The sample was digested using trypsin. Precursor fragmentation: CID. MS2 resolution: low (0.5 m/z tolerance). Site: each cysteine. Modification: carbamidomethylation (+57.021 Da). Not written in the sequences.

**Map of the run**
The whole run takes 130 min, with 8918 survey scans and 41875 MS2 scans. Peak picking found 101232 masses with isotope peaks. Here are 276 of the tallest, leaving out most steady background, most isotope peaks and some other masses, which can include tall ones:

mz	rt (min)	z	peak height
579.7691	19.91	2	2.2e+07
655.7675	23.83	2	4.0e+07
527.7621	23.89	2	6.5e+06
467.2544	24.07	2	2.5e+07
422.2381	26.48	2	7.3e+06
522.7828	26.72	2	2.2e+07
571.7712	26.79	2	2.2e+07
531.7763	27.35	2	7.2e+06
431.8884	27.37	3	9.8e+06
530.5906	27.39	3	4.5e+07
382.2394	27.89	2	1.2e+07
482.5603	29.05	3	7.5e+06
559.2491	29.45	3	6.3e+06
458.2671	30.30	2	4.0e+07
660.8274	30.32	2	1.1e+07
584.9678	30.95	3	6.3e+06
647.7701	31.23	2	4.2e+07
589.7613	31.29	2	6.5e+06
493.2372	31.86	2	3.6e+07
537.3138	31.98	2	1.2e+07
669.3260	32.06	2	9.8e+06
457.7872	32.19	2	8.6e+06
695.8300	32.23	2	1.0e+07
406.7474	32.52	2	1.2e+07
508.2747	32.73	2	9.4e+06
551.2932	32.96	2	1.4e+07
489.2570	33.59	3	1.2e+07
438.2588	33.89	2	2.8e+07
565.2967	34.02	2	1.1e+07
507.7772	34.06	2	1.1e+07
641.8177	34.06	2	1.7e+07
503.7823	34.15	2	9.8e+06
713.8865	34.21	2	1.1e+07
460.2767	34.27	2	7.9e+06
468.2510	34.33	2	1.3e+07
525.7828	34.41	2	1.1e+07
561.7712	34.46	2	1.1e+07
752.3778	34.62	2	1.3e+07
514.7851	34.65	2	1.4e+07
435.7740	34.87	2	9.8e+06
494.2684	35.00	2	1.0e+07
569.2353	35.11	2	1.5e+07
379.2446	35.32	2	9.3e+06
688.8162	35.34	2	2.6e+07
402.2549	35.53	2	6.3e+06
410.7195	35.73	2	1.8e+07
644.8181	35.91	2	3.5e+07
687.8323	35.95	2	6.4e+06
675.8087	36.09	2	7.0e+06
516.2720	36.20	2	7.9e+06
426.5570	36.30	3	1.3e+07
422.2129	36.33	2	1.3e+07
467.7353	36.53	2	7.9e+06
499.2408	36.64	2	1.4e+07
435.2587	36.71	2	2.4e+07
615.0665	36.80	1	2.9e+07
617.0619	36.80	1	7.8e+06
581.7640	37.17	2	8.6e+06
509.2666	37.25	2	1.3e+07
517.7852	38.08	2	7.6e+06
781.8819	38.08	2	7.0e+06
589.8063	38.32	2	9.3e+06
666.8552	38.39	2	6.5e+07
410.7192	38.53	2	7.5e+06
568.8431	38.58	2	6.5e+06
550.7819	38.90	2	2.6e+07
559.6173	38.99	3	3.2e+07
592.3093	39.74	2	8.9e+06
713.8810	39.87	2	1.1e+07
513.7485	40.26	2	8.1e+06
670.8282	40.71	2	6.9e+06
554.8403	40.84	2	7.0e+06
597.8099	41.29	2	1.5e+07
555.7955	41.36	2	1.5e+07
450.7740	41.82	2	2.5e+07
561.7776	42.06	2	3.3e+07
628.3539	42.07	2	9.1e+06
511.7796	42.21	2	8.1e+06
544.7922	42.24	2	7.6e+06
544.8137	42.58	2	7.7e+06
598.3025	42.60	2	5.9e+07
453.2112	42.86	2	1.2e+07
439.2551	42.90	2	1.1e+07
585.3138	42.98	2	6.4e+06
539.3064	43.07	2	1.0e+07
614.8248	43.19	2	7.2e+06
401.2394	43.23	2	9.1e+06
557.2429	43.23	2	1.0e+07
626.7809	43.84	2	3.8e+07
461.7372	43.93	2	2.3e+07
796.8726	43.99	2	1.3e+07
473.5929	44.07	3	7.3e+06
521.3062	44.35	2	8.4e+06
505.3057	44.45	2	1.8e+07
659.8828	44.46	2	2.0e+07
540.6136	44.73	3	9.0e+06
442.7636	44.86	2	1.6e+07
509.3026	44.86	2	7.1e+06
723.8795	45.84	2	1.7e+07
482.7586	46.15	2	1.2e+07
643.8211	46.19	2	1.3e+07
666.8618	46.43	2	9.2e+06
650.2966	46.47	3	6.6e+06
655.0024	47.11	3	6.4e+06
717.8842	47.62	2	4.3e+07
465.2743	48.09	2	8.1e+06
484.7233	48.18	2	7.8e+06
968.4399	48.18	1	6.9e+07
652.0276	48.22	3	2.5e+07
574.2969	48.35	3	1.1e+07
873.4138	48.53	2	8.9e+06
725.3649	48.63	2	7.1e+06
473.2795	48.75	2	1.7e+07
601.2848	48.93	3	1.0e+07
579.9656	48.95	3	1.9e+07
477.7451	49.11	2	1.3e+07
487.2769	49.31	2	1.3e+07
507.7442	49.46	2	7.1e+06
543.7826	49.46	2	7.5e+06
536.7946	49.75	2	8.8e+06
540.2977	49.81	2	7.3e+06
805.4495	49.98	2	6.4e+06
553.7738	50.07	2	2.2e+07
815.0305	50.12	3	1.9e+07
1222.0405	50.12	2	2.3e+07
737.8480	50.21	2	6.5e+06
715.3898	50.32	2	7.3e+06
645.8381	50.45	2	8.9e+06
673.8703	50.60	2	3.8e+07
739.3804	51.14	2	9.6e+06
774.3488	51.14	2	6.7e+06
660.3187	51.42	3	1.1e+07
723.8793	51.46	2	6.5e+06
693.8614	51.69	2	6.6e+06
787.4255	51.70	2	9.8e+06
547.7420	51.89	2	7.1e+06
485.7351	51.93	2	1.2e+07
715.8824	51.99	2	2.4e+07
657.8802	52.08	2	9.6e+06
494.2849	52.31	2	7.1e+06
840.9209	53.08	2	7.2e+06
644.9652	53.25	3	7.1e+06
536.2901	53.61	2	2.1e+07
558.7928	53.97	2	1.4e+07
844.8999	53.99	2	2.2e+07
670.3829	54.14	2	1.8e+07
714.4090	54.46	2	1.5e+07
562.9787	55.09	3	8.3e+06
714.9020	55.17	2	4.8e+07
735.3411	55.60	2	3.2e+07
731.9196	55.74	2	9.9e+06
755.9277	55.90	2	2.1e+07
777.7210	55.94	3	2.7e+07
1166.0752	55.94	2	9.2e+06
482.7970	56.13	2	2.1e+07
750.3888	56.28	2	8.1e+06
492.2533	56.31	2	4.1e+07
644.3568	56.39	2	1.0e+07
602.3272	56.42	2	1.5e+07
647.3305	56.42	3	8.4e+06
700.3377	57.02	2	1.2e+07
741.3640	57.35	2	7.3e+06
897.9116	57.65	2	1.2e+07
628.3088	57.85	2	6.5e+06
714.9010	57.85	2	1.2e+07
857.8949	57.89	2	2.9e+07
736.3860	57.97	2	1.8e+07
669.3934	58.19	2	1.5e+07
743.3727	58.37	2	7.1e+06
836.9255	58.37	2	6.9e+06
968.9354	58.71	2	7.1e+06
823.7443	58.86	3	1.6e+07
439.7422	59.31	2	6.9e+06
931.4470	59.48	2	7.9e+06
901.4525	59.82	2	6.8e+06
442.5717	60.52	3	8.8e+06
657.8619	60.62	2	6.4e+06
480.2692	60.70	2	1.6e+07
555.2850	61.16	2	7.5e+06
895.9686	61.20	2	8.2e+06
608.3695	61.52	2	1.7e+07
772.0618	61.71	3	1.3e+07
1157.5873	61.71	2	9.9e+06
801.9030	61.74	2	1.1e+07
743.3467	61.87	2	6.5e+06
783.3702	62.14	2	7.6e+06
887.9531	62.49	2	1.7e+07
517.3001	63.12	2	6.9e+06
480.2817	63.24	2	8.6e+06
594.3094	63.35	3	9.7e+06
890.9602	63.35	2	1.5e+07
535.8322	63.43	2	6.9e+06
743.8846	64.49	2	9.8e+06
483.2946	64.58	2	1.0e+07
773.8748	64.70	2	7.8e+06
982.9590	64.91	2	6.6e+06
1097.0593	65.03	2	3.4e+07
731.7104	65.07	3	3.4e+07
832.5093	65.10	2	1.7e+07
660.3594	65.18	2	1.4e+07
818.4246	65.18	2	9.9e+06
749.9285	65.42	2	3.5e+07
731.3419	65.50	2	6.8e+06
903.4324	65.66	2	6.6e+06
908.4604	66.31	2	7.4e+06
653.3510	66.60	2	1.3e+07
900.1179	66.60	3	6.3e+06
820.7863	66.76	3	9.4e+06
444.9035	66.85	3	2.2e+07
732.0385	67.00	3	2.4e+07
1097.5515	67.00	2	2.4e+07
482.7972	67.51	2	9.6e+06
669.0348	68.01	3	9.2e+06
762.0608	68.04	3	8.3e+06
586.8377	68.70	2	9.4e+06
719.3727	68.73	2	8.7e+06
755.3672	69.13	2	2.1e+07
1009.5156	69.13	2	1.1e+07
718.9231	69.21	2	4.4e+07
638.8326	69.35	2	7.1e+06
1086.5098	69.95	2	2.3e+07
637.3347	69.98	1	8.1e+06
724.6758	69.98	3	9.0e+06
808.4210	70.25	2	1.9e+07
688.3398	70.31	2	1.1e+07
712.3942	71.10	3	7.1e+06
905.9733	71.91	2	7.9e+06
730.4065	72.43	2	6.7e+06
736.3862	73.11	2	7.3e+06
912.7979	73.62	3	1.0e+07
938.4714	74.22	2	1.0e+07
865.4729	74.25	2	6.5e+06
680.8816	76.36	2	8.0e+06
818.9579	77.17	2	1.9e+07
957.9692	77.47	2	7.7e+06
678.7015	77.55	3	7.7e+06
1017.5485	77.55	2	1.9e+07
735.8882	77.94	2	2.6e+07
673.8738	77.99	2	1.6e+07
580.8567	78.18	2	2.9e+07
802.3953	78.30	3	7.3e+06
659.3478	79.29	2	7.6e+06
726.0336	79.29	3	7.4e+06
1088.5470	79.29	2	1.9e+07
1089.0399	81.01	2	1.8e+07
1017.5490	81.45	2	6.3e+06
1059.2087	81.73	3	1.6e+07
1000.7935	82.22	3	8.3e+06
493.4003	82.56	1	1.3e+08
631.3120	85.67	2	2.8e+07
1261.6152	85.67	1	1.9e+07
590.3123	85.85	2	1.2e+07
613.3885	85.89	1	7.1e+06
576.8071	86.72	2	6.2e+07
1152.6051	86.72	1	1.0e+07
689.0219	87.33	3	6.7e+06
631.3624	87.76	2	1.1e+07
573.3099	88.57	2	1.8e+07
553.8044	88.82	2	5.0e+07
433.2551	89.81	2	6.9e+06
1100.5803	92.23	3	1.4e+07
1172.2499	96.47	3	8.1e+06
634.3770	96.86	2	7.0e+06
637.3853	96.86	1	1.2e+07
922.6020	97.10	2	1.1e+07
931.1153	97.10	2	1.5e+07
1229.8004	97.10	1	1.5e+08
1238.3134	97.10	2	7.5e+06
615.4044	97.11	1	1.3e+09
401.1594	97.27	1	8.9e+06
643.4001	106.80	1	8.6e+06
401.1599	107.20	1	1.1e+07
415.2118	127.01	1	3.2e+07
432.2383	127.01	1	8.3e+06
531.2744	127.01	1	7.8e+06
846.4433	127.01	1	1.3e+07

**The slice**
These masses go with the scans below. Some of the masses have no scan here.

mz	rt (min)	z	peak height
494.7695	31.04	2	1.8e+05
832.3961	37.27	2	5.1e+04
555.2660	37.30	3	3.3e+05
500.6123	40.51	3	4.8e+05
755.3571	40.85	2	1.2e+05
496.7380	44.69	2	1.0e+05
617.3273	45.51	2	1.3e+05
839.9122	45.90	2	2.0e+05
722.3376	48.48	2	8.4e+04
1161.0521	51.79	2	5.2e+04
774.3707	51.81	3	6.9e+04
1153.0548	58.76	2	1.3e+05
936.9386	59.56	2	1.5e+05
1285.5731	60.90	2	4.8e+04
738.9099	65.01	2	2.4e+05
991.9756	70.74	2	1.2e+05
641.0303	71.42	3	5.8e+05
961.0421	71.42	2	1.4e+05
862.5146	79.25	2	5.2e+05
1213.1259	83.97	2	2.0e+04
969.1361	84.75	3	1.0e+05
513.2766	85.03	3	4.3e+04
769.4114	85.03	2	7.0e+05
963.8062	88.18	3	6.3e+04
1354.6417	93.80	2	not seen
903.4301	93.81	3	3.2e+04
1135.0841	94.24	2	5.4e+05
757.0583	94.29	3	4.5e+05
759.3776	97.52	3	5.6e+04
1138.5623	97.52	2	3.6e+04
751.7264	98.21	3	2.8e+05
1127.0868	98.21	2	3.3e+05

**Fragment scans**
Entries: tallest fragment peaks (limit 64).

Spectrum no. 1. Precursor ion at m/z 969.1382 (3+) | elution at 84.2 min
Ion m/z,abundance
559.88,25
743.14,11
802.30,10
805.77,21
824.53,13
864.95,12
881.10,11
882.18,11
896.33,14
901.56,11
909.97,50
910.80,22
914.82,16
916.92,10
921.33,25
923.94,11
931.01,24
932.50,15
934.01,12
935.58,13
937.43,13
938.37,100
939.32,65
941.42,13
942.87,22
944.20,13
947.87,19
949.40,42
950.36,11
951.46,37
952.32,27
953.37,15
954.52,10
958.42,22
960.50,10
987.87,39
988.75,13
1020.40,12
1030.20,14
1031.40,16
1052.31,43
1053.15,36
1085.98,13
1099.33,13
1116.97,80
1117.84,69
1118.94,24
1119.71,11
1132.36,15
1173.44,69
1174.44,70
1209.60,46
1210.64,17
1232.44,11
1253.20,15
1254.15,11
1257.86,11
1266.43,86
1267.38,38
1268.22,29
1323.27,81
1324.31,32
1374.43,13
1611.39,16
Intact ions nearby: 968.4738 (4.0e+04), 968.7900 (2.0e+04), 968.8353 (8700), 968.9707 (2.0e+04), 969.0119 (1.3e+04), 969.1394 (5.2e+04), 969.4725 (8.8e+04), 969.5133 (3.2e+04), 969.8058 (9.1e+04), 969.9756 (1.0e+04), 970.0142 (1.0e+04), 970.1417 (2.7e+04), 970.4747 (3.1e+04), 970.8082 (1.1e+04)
Labelled peaks:
909.97	y17^2+
938.37	y18^2+
987.87	y19^2+
1052.31	y20^2+
1116.97	y21^2+
1173.44	y22^2+
1266.43	y24^2+
1323.27	y25^2+
802.30	b7 or b15^2+
Peptide candidates:
1. M[Oxidation]IIDAIEEVGGIFVVTADHGNAEDM[Oxidation]VK [0.90]

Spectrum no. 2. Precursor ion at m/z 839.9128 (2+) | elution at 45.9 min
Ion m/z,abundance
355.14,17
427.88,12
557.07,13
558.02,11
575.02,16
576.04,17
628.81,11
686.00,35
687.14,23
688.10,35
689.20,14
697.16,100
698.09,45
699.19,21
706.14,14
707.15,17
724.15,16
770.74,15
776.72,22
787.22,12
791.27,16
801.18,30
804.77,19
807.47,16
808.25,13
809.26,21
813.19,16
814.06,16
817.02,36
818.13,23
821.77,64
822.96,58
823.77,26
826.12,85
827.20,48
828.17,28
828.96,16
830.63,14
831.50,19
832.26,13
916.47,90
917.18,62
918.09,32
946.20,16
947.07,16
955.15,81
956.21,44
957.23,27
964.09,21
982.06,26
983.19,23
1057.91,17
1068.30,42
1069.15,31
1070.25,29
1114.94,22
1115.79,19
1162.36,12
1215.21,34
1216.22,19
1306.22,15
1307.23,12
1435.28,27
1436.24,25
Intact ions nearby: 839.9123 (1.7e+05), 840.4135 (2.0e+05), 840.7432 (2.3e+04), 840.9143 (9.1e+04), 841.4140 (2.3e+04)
Labelled peaks:
697.16	y6
826.12	y7
955.15	y8
1068.30	y9
1215.21	y10
724.15	b7
982.06	b9
1306.22	b12
1435.28	b13
706.14	b7-H2O
964.09	b9-H2O
830.63	prec-H2O^2+
698.09	y6 M+1
827.20	y7 M+1
956.21	y8 M+1
1069.15	y9 M+1
1216.22	y10 M+1
1307.23	b12 M+1
1436.24	b13 M+1
Peptide candidates:
1. SSSTTFLEEPVQEPK [0.99]

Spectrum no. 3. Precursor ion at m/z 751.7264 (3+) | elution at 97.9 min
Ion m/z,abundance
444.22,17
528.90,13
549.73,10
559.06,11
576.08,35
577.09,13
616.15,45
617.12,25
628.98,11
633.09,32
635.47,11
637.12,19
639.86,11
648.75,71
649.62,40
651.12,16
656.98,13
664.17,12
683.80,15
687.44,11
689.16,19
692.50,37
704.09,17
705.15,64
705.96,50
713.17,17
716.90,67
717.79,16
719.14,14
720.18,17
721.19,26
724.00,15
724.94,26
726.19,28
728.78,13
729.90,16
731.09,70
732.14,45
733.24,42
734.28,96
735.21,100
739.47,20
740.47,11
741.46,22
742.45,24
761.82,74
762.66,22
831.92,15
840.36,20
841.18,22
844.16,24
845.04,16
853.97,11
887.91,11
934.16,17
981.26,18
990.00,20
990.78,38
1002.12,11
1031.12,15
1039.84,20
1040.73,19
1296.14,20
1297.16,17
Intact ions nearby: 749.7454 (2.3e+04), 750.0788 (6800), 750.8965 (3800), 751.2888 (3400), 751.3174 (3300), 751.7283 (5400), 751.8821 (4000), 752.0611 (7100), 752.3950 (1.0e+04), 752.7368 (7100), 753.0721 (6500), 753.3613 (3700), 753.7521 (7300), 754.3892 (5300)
Labelled peaks:
444.22	y4
559.06	y5
616.15	y6
731.09	y7
844.16	y8
528.90	y10^2+
853.97	b7
648.75	b11^2+
705.15	b12^2+
761.82	b13^2+
990.78	b18^2+
1039.84	b19^2+
713.17	y7-H2O
845.04	y8 M+1
Peptide candidates:
1. MPTFFETFPVVLIDGDGIVR [0.90]

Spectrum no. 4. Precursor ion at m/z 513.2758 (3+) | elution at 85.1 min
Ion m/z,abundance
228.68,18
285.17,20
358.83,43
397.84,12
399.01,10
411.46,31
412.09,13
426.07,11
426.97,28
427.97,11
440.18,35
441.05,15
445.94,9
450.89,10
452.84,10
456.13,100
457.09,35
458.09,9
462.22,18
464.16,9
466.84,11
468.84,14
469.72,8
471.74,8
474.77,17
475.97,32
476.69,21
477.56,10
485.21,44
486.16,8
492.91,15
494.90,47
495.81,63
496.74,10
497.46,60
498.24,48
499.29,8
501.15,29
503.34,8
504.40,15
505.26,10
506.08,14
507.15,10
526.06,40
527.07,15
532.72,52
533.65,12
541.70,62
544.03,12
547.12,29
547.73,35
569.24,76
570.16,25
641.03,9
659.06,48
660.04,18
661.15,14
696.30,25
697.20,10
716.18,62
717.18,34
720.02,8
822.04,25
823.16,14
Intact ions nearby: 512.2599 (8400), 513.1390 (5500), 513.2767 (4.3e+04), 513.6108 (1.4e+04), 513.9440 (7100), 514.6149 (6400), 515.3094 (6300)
Labelled peaks:
456.13	y4
569.24	y5
285.17	y5^2+
716.18	y6
440.18	y7^2+
497.46	y8^2+
547.73	y9^2+
544.03	b5
659.06	b6
822.04	b7
411.46	b7^2+
485.21	b8^2+
541.70	b9^2+
426.97	b4-H2O
526.06	b5-H2O
475.97	b8-H2O^2+
532.72	b9-H2O^2+
358.83	y6^2+ or y3
427.97	b4-H2O M+1
457.09	y4 M+1
527.07	b5-H2O M+1
570.16	y5 M+1
660.04	b6 M+1
717.18	y6 M+1
823.16	b7 M+1
Peptide candidates:
1. ESDLVDYFIPLVK [0.99]

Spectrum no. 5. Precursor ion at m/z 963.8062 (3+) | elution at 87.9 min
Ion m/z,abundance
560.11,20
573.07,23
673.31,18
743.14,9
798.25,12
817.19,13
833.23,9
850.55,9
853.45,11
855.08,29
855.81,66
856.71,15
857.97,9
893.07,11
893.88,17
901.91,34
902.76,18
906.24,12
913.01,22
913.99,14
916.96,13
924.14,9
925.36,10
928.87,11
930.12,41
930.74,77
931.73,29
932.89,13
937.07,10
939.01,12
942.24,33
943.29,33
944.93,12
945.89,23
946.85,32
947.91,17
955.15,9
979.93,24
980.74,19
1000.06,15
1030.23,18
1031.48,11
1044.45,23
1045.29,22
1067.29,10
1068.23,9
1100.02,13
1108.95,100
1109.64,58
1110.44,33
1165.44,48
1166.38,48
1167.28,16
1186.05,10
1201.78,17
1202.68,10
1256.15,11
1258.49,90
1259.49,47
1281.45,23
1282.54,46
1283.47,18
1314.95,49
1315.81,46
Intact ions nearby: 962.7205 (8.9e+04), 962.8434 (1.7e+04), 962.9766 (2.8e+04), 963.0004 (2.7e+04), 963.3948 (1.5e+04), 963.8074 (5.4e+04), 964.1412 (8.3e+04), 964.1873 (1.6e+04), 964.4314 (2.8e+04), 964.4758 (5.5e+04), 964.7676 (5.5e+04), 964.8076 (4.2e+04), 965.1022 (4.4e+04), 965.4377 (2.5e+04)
Against scan 1, this peptide measures about 16.00 Da lighter. Moved by the same mass, divided by the ion's charge: scan 1's y17^2+ to 901.91, y18^2+ to 930.74, y19^2+ to 979.93, y20^2+ to 1044.45, y21^2+ to 1108.95.
Labelled peaks:
817.19	y15^2+
901.91	y17^2+
930.74	y18^2+
979.93	y19^2+
1044.45	y20^2+
1108.95	y21^2+
1165.44	y22^2+
1258.49	y24^2+
1314.95	y25^2+
560.11	b5
673.31	b6
1100.02	b21^2+ or y21-H2O^2+
Peptide candidates:
1. M[Oxidation]IIDAIEEVGGIFVVTADHGNAEDMVK [0.99]

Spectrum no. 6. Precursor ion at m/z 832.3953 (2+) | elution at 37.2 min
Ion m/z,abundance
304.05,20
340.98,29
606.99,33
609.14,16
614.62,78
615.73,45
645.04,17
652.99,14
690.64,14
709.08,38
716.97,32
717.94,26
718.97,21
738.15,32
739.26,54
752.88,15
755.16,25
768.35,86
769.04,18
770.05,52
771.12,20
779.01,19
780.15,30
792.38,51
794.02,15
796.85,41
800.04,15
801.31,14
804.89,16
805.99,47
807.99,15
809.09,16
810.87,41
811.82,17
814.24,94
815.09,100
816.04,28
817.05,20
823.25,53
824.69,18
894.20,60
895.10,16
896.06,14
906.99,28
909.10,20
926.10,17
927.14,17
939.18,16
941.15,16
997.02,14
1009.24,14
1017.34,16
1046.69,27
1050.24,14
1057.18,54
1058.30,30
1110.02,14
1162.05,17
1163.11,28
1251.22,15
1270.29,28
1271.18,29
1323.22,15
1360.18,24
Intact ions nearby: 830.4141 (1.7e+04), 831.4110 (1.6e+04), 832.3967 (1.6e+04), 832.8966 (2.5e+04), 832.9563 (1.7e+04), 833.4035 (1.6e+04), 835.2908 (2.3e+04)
Labelled peaks:
304.05	y2
738.15	y6
894.20	y8
1057.18	y9
1270.29	y12
768.35	y14^2+
606.99	b7
770.05	b8
926.10	b10
809.09	b9-H2O
909.10	b10-NH3
823.25	prec-H2O^2+
771.12	b8 M+1
895.10	y8 M+1
1058.30	y9 M+1
Peptide candidates:
1. GAHQGGVYGVAFTDER [0.90]

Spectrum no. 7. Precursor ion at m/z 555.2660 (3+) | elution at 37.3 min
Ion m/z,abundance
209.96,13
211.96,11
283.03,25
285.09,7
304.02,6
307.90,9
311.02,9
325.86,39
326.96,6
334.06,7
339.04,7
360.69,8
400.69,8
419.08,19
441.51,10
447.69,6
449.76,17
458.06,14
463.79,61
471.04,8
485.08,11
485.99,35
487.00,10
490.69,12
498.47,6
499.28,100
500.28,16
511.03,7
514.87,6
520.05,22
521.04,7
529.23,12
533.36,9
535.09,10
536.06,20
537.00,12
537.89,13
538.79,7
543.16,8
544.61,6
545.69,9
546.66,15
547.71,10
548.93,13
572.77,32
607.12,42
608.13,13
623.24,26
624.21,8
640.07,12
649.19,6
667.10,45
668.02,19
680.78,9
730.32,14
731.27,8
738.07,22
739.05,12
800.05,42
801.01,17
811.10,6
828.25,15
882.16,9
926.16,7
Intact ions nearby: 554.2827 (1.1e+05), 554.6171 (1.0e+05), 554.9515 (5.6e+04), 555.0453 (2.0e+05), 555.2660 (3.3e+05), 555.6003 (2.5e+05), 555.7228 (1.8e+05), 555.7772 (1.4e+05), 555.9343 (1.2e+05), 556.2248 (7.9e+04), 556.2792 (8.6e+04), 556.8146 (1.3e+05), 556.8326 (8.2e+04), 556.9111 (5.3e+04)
Same neutral mass as scan 6, at another charge and at about the same time. The peaks in common include that scan's b10, y2 and y6.
Labelled peaks:
304.02	y2
209.96	y3^2+
520.05	y4
667.10	y5
334.06	y5^2+
738.07	y6
447.69	y8^2+
529.23	y9^2+
926.16	b10
463.79	b10^2+
499.28	b11^2+
572.77	b12^2+
623.24	b13^2+
680.78	b14^2+
649.19	y5-H2O
419.08	y3 or y7^2+
607.12	b7 or y11^2+
521.04	y4 M+1
668.02	y5 M+1
739.05	y6 M+1
Peptide candidates:
1. GAHQGGVYGVAFTDER [0.90]

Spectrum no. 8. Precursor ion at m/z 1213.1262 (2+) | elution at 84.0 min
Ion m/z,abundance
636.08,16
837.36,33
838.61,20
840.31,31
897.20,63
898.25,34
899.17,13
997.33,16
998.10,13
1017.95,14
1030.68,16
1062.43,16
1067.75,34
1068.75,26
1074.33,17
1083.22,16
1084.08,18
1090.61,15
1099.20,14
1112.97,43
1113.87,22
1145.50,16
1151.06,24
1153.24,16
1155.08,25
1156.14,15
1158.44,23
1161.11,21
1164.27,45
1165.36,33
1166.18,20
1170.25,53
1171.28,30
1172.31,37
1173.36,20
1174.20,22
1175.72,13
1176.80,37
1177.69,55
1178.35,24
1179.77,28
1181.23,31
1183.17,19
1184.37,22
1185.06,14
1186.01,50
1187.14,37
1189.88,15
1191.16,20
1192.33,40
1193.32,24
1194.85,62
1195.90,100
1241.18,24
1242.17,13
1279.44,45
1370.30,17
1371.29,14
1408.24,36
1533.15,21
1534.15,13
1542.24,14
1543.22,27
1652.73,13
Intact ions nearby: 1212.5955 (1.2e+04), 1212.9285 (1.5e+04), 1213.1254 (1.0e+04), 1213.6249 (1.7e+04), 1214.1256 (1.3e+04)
Labelled peaks:
636.08	y5
840.31	y7
897.20	y8
1083.22	y10
1170.25	y11
1370.30	y13
1112.97	y21^2+
1184.37	b11
898.25	y8 M+1
1171.28	y11 M+1
1371.29	y13 M+1
Peptide candidates:
1. ISPDPIFLTAEASSVGGFYAINR [0.90]

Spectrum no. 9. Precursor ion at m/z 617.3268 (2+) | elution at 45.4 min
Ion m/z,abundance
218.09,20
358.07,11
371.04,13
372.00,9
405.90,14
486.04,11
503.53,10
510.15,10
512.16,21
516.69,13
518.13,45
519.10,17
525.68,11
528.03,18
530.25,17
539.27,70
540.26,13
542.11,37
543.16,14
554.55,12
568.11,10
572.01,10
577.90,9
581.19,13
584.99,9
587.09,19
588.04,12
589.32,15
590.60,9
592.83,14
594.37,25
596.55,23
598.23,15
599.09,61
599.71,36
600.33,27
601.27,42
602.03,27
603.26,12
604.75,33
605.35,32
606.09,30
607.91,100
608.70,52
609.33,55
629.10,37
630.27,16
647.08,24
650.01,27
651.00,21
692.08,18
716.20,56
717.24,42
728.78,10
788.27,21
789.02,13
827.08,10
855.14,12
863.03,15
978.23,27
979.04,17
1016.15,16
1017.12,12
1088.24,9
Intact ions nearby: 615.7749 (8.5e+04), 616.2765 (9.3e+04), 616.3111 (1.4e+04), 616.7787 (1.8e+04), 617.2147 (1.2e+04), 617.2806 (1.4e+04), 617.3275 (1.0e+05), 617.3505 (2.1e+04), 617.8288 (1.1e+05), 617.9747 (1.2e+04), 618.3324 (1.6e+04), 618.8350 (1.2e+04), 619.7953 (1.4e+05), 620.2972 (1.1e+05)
Labelled peaks:
218.09	y2
542.11	y5
629.10	y6
716.20	y7
978.23	y9
539.27	y10^2+
371.04	b4
518.13	b5
605.35	b6
692.08	b7
1016.15	b10
587.09	b6-H2O
607.91	prec-H2O^2+
519.10	b5 M+1
543.16	y5 M+1
630.27	y6 M+1
979.04	y9 M+1
1017.12	b10 M+1
Peptide candidates:
1. GVVDFSSPNIAK [0.99]

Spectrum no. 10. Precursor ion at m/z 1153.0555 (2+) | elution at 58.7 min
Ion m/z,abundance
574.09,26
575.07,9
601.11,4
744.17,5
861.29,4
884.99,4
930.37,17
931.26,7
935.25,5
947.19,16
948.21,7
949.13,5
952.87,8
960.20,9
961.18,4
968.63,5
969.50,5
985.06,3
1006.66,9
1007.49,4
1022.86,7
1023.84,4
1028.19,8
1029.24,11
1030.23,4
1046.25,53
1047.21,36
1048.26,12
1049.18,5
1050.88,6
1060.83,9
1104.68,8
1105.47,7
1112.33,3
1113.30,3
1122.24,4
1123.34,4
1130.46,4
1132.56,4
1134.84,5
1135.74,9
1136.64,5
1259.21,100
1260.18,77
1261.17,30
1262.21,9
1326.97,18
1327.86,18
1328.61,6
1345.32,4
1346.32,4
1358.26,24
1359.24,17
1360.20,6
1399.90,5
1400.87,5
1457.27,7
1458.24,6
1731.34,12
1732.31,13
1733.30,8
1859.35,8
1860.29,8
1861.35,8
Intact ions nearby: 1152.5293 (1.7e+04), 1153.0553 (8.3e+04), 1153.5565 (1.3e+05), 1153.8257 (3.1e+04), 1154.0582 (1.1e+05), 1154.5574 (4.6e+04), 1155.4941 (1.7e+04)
Labelled peaks:
574.09	y5
744.17	y7
960.20	y9
1259.21	y12
1358.26	y13
1457.27	y14
1022.86	y20^2+
947.19	b9
1046.25	b10
1345.32	b13
1731.34	b17
1028.19	b10-H2O
1029.24	b10-NH3
930.37	y18^2+ or b9-NH3
575.07	y5 M+1
948.21	b9 M+1
961.18	y9 M+1
1030.23	b10-NH3 M+1
1047.21	b10 M+1
1260.18	y12 M+1
1359.24	y13 M+1
1458.24	y14 M+1
1732.31	b17 M+1
Peptide candidates:
1. LFGQPSSMVVPSDSEGLPSDQK [0.90]

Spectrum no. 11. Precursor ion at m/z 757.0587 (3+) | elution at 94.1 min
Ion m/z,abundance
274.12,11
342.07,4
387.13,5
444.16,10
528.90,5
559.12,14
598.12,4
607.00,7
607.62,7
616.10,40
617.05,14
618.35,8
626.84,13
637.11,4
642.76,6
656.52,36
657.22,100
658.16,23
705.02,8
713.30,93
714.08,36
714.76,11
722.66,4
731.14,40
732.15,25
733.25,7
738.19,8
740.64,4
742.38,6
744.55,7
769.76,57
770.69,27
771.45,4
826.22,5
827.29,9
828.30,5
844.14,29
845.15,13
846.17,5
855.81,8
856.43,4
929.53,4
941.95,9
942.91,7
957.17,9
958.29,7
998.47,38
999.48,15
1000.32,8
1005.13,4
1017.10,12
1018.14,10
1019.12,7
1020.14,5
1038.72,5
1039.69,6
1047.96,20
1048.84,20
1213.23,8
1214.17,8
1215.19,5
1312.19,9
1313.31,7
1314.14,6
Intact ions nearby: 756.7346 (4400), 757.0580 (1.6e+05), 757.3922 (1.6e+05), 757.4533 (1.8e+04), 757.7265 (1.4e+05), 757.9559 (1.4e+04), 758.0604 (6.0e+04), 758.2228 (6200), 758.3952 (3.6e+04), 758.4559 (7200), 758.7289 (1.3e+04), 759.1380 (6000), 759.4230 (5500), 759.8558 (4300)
Against scan 3, the neutral mass is about 16.00 Da heavier. Shared peaks include scan 3's y4, y5, y6, y7, y8 and y10^2+. Shifted by that mass, divided by the ion's charge: scan 3's b11^2+ to 657.22, b12^2+ to 713.30, b13^2+ to 769.76, b18^2+ to 998.47, b19^2+ to 1047.96.
Labelled peaks:
274.12	y2
387.13	y3
444.16	y4
559.12	y5
616.10	y6
731.14	y7
844.14	y8
957.17	y9
528.90	y10^2+
626.84	y12^2+
1017.10	b8
1213.23	b10
607.00	b10^2+
1312.19	b11
657.22	b11^2+
713.30	b12^2+
769.76	b13^2+
855.81	b15^2+
941.95	b17^2+
998.47	b18^2+
1047.96	b19^2+
826.22	y8-H2O
827.29	b14^2+ or y8-NH3
617.05	y6 M+1
845.15	y8 M+1
958.29	y9 M+1
1018.14	b8 M+1
1214.17	b10 M+1
1313.31	b11 M+1
Peptide candidates:
1. M[Oxidation]PTFFETFPVVLIDGDGIVR [0.99]

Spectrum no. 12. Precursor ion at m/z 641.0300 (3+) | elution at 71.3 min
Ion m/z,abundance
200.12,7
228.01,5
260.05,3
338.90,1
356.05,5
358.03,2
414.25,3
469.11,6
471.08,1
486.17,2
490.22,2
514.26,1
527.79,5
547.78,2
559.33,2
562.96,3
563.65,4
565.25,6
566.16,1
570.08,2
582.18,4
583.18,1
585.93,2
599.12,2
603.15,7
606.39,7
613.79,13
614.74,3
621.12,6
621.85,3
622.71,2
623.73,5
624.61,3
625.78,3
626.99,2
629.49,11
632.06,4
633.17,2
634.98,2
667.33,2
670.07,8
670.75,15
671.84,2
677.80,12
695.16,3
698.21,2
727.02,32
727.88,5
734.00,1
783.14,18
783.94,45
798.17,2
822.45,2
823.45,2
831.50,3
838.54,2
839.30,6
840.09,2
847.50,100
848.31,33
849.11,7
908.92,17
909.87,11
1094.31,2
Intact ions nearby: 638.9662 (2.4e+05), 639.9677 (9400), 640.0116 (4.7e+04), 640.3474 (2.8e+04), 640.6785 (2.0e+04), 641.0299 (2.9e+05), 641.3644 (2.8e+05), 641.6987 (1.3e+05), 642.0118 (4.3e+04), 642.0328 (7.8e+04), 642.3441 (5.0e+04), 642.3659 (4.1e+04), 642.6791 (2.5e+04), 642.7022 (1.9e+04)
Labelled peaks:
260.05	y2
414.25	y7^2+
527.79	y10^2+
613.79	y12^2+
670.75	y13^2+
727.02	y14^2+
783.94	y15^2+
847.50	y16^2+
228.01	b2
356.05	b3
469.11	b4
582.18	b5
695.16	b6
831.50	b16^2+
200.12	a2
583.18	b5 M+1
Peptide candidates:
1. NLQLLLTAGIGSDHIDLK [0.99]

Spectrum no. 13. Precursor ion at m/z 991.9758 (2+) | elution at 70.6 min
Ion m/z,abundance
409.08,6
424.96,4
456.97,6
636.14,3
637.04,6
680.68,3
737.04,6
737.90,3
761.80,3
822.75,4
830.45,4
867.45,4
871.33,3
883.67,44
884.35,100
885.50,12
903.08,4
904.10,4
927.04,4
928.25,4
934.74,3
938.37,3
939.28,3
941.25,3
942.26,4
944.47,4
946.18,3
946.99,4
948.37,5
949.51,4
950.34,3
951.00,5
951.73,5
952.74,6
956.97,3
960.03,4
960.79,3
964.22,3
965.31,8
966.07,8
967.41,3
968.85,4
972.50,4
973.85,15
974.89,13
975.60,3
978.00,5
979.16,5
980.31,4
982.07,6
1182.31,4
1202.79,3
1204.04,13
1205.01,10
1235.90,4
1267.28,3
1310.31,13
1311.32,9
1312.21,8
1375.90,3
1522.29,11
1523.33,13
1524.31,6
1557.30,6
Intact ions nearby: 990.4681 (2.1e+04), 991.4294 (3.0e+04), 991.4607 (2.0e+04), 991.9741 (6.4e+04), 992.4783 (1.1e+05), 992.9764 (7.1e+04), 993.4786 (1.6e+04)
Labelled peaks:
409.08	y3
636.14	y5
737.04	y6
884.35	y7
1310.31	y11
1522.29	y13
883.67	y15^2+
979.16	y8-H2O
1557.30	b14-NH3
737.90	y6 M+1
885.50	y7 M+1
1311.32	y11 M+1
1523.33	y13 M+1
Peptide candidates:
1. ESPM[Oxidation]PDPSELFTNIYVK [0.95]

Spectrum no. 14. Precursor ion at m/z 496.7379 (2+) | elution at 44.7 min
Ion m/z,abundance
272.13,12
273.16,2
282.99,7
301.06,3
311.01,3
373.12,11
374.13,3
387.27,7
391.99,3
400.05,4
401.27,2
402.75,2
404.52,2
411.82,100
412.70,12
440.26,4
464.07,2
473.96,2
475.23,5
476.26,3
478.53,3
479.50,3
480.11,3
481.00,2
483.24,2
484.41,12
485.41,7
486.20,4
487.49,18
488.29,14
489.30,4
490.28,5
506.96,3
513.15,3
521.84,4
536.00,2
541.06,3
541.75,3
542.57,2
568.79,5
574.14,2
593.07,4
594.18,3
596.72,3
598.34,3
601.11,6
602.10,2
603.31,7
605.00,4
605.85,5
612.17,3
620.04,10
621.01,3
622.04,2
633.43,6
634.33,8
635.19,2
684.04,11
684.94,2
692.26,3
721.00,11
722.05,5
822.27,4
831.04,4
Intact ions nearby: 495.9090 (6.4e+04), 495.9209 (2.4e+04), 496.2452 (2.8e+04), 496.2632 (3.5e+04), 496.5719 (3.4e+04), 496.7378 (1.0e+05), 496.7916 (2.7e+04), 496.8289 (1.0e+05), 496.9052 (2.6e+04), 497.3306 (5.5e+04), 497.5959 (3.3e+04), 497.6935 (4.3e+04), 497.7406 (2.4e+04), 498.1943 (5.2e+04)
Labelled peaks:
272.13	y2
373.12	y3
601.11	y5
391.99	b3
506.96	b4
620.04	b5
721.00	b6
487.49	prec-H2O^2+
621.01	b5 M+1
722.05	b6 M+1
Peptide candidates:
1. [Acetyl]-ADYDLTPR [0.99]

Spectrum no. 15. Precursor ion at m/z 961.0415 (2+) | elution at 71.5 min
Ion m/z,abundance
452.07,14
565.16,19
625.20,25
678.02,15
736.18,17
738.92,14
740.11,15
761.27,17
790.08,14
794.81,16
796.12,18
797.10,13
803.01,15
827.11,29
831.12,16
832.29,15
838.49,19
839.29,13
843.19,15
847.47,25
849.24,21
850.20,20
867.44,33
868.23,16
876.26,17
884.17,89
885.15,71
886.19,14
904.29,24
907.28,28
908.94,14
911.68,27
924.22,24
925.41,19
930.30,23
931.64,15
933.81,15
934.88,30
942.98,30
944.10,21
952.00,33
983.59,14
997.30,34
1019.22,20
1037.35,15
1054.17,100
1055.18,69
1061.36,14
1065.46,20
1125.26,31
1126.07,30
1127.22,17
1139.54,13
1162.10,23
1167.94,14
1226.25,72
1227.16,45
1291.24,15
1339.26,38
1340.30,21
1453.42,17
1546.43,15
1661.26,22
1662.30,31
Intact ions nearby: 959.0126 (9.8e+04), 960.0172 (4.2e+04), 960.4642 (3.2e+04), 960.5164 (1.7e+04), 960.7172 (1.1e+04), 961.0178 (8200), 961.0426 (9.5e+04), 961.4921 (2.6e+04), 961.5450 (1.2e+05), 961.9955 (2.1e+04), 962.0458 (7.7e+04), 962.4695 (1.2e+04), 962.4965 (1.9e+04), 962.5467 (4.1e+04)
Labelled peaks:
625.20	y5
740.11	y6
827.11	y7
884.17	y8
997.30	y9
1054.17	y10
1125.26	y11
1226.25	y12
1339.26	y13
847.47	y16^2+
796.12	b7
867.44	b8
924.22	b9
1037.35	b10
1546.43	b15
452.07	b4-NH3
565.16	b5-NH3
678.02	b6-NH3
849.24	b8-H2O
907.28	b9-NH3
1019.22	b10-H2O
952.00	prec-H2O^2+
1055.18	y10 M+1
1227.16	y12 M+1
1340.30	y13 M+1
Peptide candidates:
1. NLQLLLTAGIGSDHIDLK [0.99]

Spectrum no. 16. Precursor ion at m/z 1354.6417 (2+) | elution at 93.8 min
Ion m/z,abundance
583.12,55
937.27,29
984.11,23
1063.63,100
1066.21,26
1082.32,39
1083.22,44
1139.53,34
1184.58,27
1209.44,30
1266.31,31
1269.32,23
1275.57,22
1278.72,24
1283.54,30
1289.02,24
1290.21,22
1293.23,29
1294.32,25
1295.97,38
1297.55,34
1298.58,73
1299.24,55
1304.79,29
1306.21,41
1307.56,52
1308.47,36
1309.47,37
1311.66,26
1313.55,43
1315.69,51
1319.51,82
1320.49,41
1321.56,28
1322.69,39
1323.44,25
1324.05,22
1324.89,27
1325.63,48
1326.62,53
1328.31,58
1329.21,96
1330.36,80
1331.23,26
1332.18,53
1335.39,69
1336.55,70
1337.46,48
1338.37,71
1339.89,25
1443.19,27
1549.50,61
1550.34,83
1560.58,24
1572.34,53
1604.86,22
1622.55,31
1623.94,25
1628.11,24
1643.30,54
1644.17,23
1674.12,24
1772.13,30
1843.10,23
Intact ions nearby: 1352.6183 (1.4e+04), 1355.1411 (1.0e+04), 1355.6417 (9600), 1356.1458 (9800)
Labelled peaks:
1082.32	y10
1843.10	y18
1063.63	y20^2+
1184.58	y22^2+
1297.55	y24^2+
583.12	b5
937.27	b8
1066.21	b9
1311.66	y12-NH3
Peptide candidates:
1. NPEEIPWAEAGADFVVESTGVFTDK [0.90]

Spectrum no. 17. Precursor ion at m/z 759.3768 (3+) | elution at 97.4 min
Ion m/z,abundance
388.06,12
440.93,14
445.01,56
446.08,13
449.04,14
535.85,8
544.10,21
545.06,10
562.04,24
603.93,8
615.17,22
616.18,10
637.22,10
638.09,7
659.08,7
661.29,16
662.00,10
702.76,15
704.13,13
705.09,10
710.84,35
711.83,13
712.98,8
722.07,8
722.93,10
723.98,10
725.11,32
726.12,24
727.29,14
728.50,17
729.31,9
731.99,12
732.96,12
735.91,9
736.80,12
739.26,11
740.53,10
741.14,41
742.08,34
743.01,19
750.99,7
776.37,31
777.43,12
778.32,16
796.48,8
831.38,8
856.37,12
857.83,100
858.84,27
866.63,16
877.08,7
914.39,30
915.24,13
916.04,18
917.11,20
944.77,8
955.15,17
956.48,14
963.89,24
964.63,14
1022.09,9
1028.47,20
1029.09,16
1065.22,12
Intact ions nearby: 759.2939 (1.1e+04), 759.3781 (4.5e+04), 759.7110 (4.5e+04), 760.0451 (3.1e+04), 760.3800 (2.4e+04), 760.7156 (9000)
Labelled peaks:
388.06	y3
445.01	y4
544.10	y5
615.17	y6
778.32	y7
603.93	y11^2+
661.29	y12^2+
710.84	y13^2+
776.37	y14^2+
857.83	y15^2+
914.39	y16^2+
963.89	y17^2+
1028.47	y18^2+
449.04	b4
562.04	b5
725.11	b6
955.15	b8
831.38	b14^2+
866.63	b15^2+
944.77	b17^2+
1065.22	b19^2+
446.08	y4 M+1
545.06	y5 M+1
616.18	y6 M+1
Peptide candidates:
1. GYEVLYMVDAIDEYAVGQLK [0.95]

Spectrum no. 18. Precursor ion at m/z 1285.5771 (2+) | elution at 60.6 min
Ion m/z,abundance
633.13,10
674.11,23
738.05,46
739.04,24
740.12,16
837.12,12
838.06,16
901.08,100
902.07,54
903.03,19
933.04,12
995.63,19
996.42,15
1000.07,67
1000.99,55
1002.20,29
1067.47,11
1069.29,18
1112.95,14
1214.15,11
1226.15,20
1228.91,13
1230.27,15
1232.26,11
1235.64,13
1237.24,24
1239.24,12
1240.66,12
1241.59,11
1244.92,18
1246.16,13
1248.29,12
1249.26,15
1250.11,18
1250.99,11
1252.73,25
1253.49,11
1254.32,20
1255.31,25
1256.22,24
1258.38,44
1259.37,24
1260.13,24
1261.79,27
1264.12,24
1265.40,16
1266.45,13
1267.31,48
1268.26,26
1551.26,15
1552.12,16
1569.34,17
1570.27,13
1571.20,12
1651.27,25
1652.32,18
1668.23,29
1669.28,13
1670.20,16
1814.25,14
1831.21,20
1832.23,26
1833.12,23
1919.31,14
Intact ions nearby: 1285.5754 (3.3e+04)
Labelled peaks: none
Peptide candidates: no peptide assigned

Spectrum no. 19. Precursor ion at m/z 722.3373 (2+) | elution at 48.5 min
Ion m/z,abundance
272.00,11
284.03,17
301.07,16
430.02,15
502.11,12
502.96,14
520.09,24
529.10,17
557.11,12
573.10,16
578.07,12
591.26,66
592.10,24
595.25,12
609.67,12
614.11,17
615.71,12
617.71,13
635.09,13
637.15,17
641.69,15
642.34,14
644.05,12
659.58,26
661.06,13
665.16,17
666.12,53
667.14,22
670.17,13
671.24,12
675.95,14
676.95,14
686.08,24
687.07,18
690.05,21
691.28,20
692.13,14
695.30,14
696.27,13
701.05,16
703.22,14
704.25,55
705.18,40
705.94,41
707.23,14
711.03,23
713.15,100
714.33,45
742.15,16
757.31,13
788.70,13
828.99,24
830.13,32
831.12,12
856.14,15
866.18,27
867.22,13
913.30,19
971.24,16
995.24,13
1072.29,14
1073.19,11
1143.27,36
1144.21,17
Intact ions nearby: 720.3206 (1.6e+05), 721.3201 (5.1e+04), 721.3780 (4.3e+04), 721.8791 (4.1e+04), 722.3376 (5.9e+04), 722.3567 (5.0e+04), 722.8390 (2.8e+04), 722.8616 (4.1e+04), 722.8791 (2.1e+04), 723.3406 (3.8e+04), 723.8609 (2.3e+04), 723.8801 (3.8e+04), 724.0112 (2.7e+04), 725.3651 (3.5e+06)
Labelled peaks:
666.12	y6
578.07	b5
713.15	prec-H2O^2+
667.14	y6 M+1
Peptide candidates:
1. TTDMETVYDLGAK [0.90]

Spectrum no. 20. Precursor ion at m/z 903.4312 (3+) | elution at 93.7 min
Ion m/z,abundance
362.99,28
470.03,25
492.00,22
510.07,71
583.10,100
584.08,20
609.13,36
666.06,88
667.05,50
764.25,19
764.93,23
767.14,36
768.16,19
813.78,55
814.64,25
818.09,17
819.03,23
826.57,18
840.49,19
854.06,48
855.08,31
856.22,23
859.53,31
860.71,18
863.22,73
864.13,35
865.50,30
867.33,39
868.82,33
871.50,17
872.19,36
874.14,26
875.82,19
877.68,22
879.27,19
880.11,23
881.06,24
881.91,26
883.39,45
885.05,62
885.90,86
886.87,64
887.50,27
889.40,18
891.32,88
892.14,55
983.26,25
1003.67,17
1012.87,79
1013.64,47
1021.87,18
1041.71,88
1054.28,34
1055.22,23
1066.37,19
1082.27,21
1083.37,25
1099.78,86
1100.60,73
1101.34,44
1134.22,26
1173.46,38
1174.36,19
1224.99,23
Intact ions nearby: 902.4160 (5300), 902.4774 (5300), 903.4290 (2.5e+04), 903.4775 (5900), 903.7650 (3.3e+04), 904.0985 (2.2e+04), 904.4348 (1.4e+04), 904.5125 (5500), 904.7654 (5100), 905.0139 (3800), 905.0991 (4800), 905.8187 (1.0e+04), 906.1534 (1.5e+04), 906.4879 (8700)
The same neutral mass as scan 16, in a different charge state and at about the same time. Shared peaks include scan 16's b5, b9 and y10.
Labelled peaks:
362.99	y3
510.07	y4
609.13	y5
666.06	y6
767.14	y7
983.26	y9
1082.27	y10
470.03	b4
583.10	b5
1066.37	b9
764.25	b14^2+
813.78	b15^2+
863.22	b16^2+
1021.87	b19^2+
1099.78	b21^2+
1173.46	b22^2+
1012.87	b19-H2O^2+
492.00	y9^2+ or y4-H2O
584.08	b5 M+1
667.05	y6 M+1
768.16	y7 M+1
Peptide candidates:
1. NPEEIPWAEAGADFVVESTGVFTDK [0.99]

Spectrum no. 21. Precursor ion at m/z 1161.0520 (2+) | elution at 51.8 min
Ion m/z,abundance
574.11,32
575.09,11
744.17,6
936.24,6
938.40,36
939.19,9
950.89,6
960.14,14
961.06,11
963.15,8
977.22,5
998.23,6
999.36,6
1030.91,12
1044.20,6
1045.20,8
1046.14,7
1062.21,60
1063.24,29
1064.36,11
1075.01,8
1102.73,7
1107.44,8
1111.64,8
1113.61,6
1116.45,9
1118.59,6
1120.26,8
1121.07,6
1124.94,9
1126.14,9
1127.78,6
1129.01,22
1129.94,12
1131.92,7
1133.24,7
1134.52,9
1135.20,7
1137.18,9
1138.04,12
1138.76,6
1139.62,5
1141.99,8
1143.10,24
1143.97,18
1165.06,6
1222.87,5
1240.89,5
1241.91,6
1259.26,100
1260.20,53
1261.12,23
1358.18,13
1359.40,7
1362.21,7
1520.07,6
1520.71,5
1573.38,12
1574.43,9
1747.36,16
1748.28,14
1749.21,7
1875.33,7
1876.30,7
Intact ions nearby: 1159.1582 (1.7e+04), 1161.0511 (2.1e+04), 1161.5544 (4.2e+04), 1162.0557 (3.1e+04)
Compared with scan 10, this peptide measures about 15.99 Da heavier. Recurring here: that scan's y5, y7, y9, y12 and y13. Moved by the same mass, divided by the ion's charge: that scan's b9 to 963.15, b10 to 1062.21, b17 to 1747.36, y20^2+ to 1030.91.
Labelled peaks:
574.11	y5
744.17	y7
960.14	y9
1259.26	y12
1358.18	y13
938.40	y18^2+
1030.91	y20^2+
963.15	b9
1062.21	b10
1747.36	b17
1044.20	b10-H2O
1045.20	b10-NH3
575.09	y5 M+1
1046.14	b10-NH3 M+1
1063.24	b10 M+1
1260.20	y12 M+1
1748.28	b17 M+1
Peptide candidates:
1. LFGQPSSM[Oxidation]VVPSDSEGLPSDQK [0.90]

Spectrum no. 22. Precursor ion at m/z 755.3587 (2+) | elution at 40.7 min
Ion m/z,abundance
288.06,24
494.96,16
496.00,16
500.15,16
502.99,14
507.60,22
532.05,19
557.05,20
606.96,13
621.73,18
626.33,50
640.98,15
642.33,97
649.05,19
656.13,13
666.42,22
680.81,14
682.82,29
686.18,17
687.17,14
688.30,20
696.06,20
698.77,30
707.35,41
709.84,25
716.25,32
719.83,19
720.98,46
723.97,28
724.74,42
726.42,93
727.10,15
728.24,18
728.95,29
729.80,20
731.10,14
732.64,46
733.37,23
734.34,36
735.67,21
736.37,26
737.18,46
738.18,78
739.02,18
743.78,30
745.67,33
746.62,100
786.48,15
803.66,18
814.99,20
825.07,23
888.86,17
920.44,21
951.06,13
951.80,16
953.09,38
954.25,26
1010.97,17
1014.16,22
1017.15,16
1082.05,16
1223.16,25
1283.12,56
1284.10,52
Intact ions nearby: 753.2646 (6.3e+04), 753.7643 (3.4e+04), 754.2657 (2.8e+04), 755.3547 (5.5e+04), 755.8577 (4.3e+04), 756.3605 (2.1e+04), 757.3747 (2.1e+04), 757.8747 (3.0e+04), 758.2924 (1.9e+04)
Labelled peaks:
288.06	y2
532.05	y4
953.09	y7
642.33	y10^2+
698.77	y11^2+
557.05	b5
686.18	b6
746.62	prec-H2O^2+
954.25	y7 M+1
Peptide candidates:
1. LISNEEEYEDIR [0.99]

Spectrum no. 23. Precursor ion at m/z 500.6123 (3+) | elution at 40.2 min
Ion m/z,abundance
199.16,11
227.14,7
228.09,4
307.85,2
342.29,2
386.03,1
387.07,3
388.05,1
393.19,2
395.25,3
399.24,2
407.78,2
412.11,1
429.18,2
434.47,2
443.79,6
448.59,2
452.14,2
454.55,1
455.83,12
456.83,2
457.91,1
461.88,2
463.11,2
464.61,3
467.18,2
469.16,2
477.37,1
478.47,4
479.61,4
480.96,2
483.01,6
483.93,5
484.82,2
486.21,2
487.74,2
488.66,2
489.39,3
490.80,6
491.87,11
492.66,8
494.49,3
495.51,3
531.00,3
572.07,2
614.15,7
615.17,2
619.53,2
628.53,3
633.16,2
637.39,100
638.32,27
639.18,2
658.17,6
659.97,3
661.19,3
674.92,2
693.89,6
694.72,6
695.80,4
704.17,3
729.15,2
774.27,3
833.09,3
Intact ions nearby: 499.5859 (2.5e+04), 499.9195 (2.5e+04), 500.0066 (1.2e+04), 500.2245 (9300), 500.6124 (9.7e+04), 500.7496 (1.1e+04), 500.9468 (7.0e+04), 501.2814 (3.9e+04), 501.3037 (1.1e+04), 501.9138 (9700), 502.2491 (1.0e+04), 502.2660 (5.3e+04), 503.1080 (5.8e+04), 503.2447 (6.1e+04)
Labelled peaks:
531.00	y9^2+
637.39	y11^2+
693.89	y12^2+
227.14	b2
443.79	b8^2+
491.87	b9^2+
199.16	a2
Peptide candidates:
1. LIGRPFSDPELQK [0.75]

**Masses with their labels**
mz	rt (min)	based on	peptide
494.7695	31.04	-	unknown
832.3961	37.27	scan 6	GAHQGGVYGVAFTDER
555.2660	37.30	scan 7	GAHQGGVYGVAFTDER
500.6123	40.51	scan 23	LIGRPFSDPELQK (uncertain)
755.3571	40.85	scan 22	LISNEEEYEDIR
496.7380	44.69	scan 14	[Acetyl]-ADYDLTPR
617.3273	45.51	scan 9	GVVDFSSPNIAK
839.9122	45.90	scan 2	SSSTTFLEEPVQEPK
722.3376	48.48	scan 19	TTDMETVYDLGAK
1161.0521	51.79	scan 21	LFGQPSSM[Oxidation]VVPSDSEGLPSDQK
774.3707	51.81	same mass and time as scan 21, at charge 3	LFGQPSSM[Oxidation]VVPSDSEGLPSDQK
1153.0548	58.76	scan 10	LFGQPSSMVVPSDSEGLPSDQK
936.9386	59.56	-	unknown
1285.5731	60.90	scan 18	unknown
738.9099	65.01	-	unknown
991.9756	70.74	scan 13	ESPM[Oxidation]PDPSELFTNIYVK
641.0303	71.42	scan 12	NLQLLLTAGIGSDHIDLK
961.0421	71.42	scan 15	NLQLLLTAGIGSDHIDLK
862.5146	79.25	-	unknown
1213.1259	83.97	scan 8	ISPDPIFLTAEASSVGGFYAINR
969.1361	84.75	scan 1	M[Oxidation]IIDAIEEVGGIFVVTADHGNAEDM[Oxidation]VK
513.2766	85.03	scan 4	ESDLVDYFIPLVK
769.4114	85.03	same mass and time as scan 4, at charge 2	ESDLVDYFIPLVK
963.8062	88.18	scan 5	M[Oxidation]IIDAIEEVGGIFVVTADHGNAEDMVK
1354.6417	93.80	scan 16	NPEEIPWAEAGADFVVESTGVFTDK
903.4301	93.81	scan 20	NPEEIPWAEAGADFVVESTGVFTDK
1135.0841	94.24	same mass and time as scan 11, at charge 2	M[Oxidation]PTFFETFPVVLIDGDGIVR
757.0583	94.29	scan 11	M[Oxidation]PTFFETFPVVLIDGDGIVR
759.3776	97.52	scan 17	GYEVLYMVDAIDEYAVGQLK
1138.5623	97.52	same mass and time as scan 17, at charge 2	GYEVLYMVDAIDEYAVGQLK
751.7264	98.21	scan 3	MPTFFETFPVVLIDGDGIVR
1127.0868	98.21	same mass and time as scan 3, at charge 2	MPTFFETFPVVLIDGDGIVR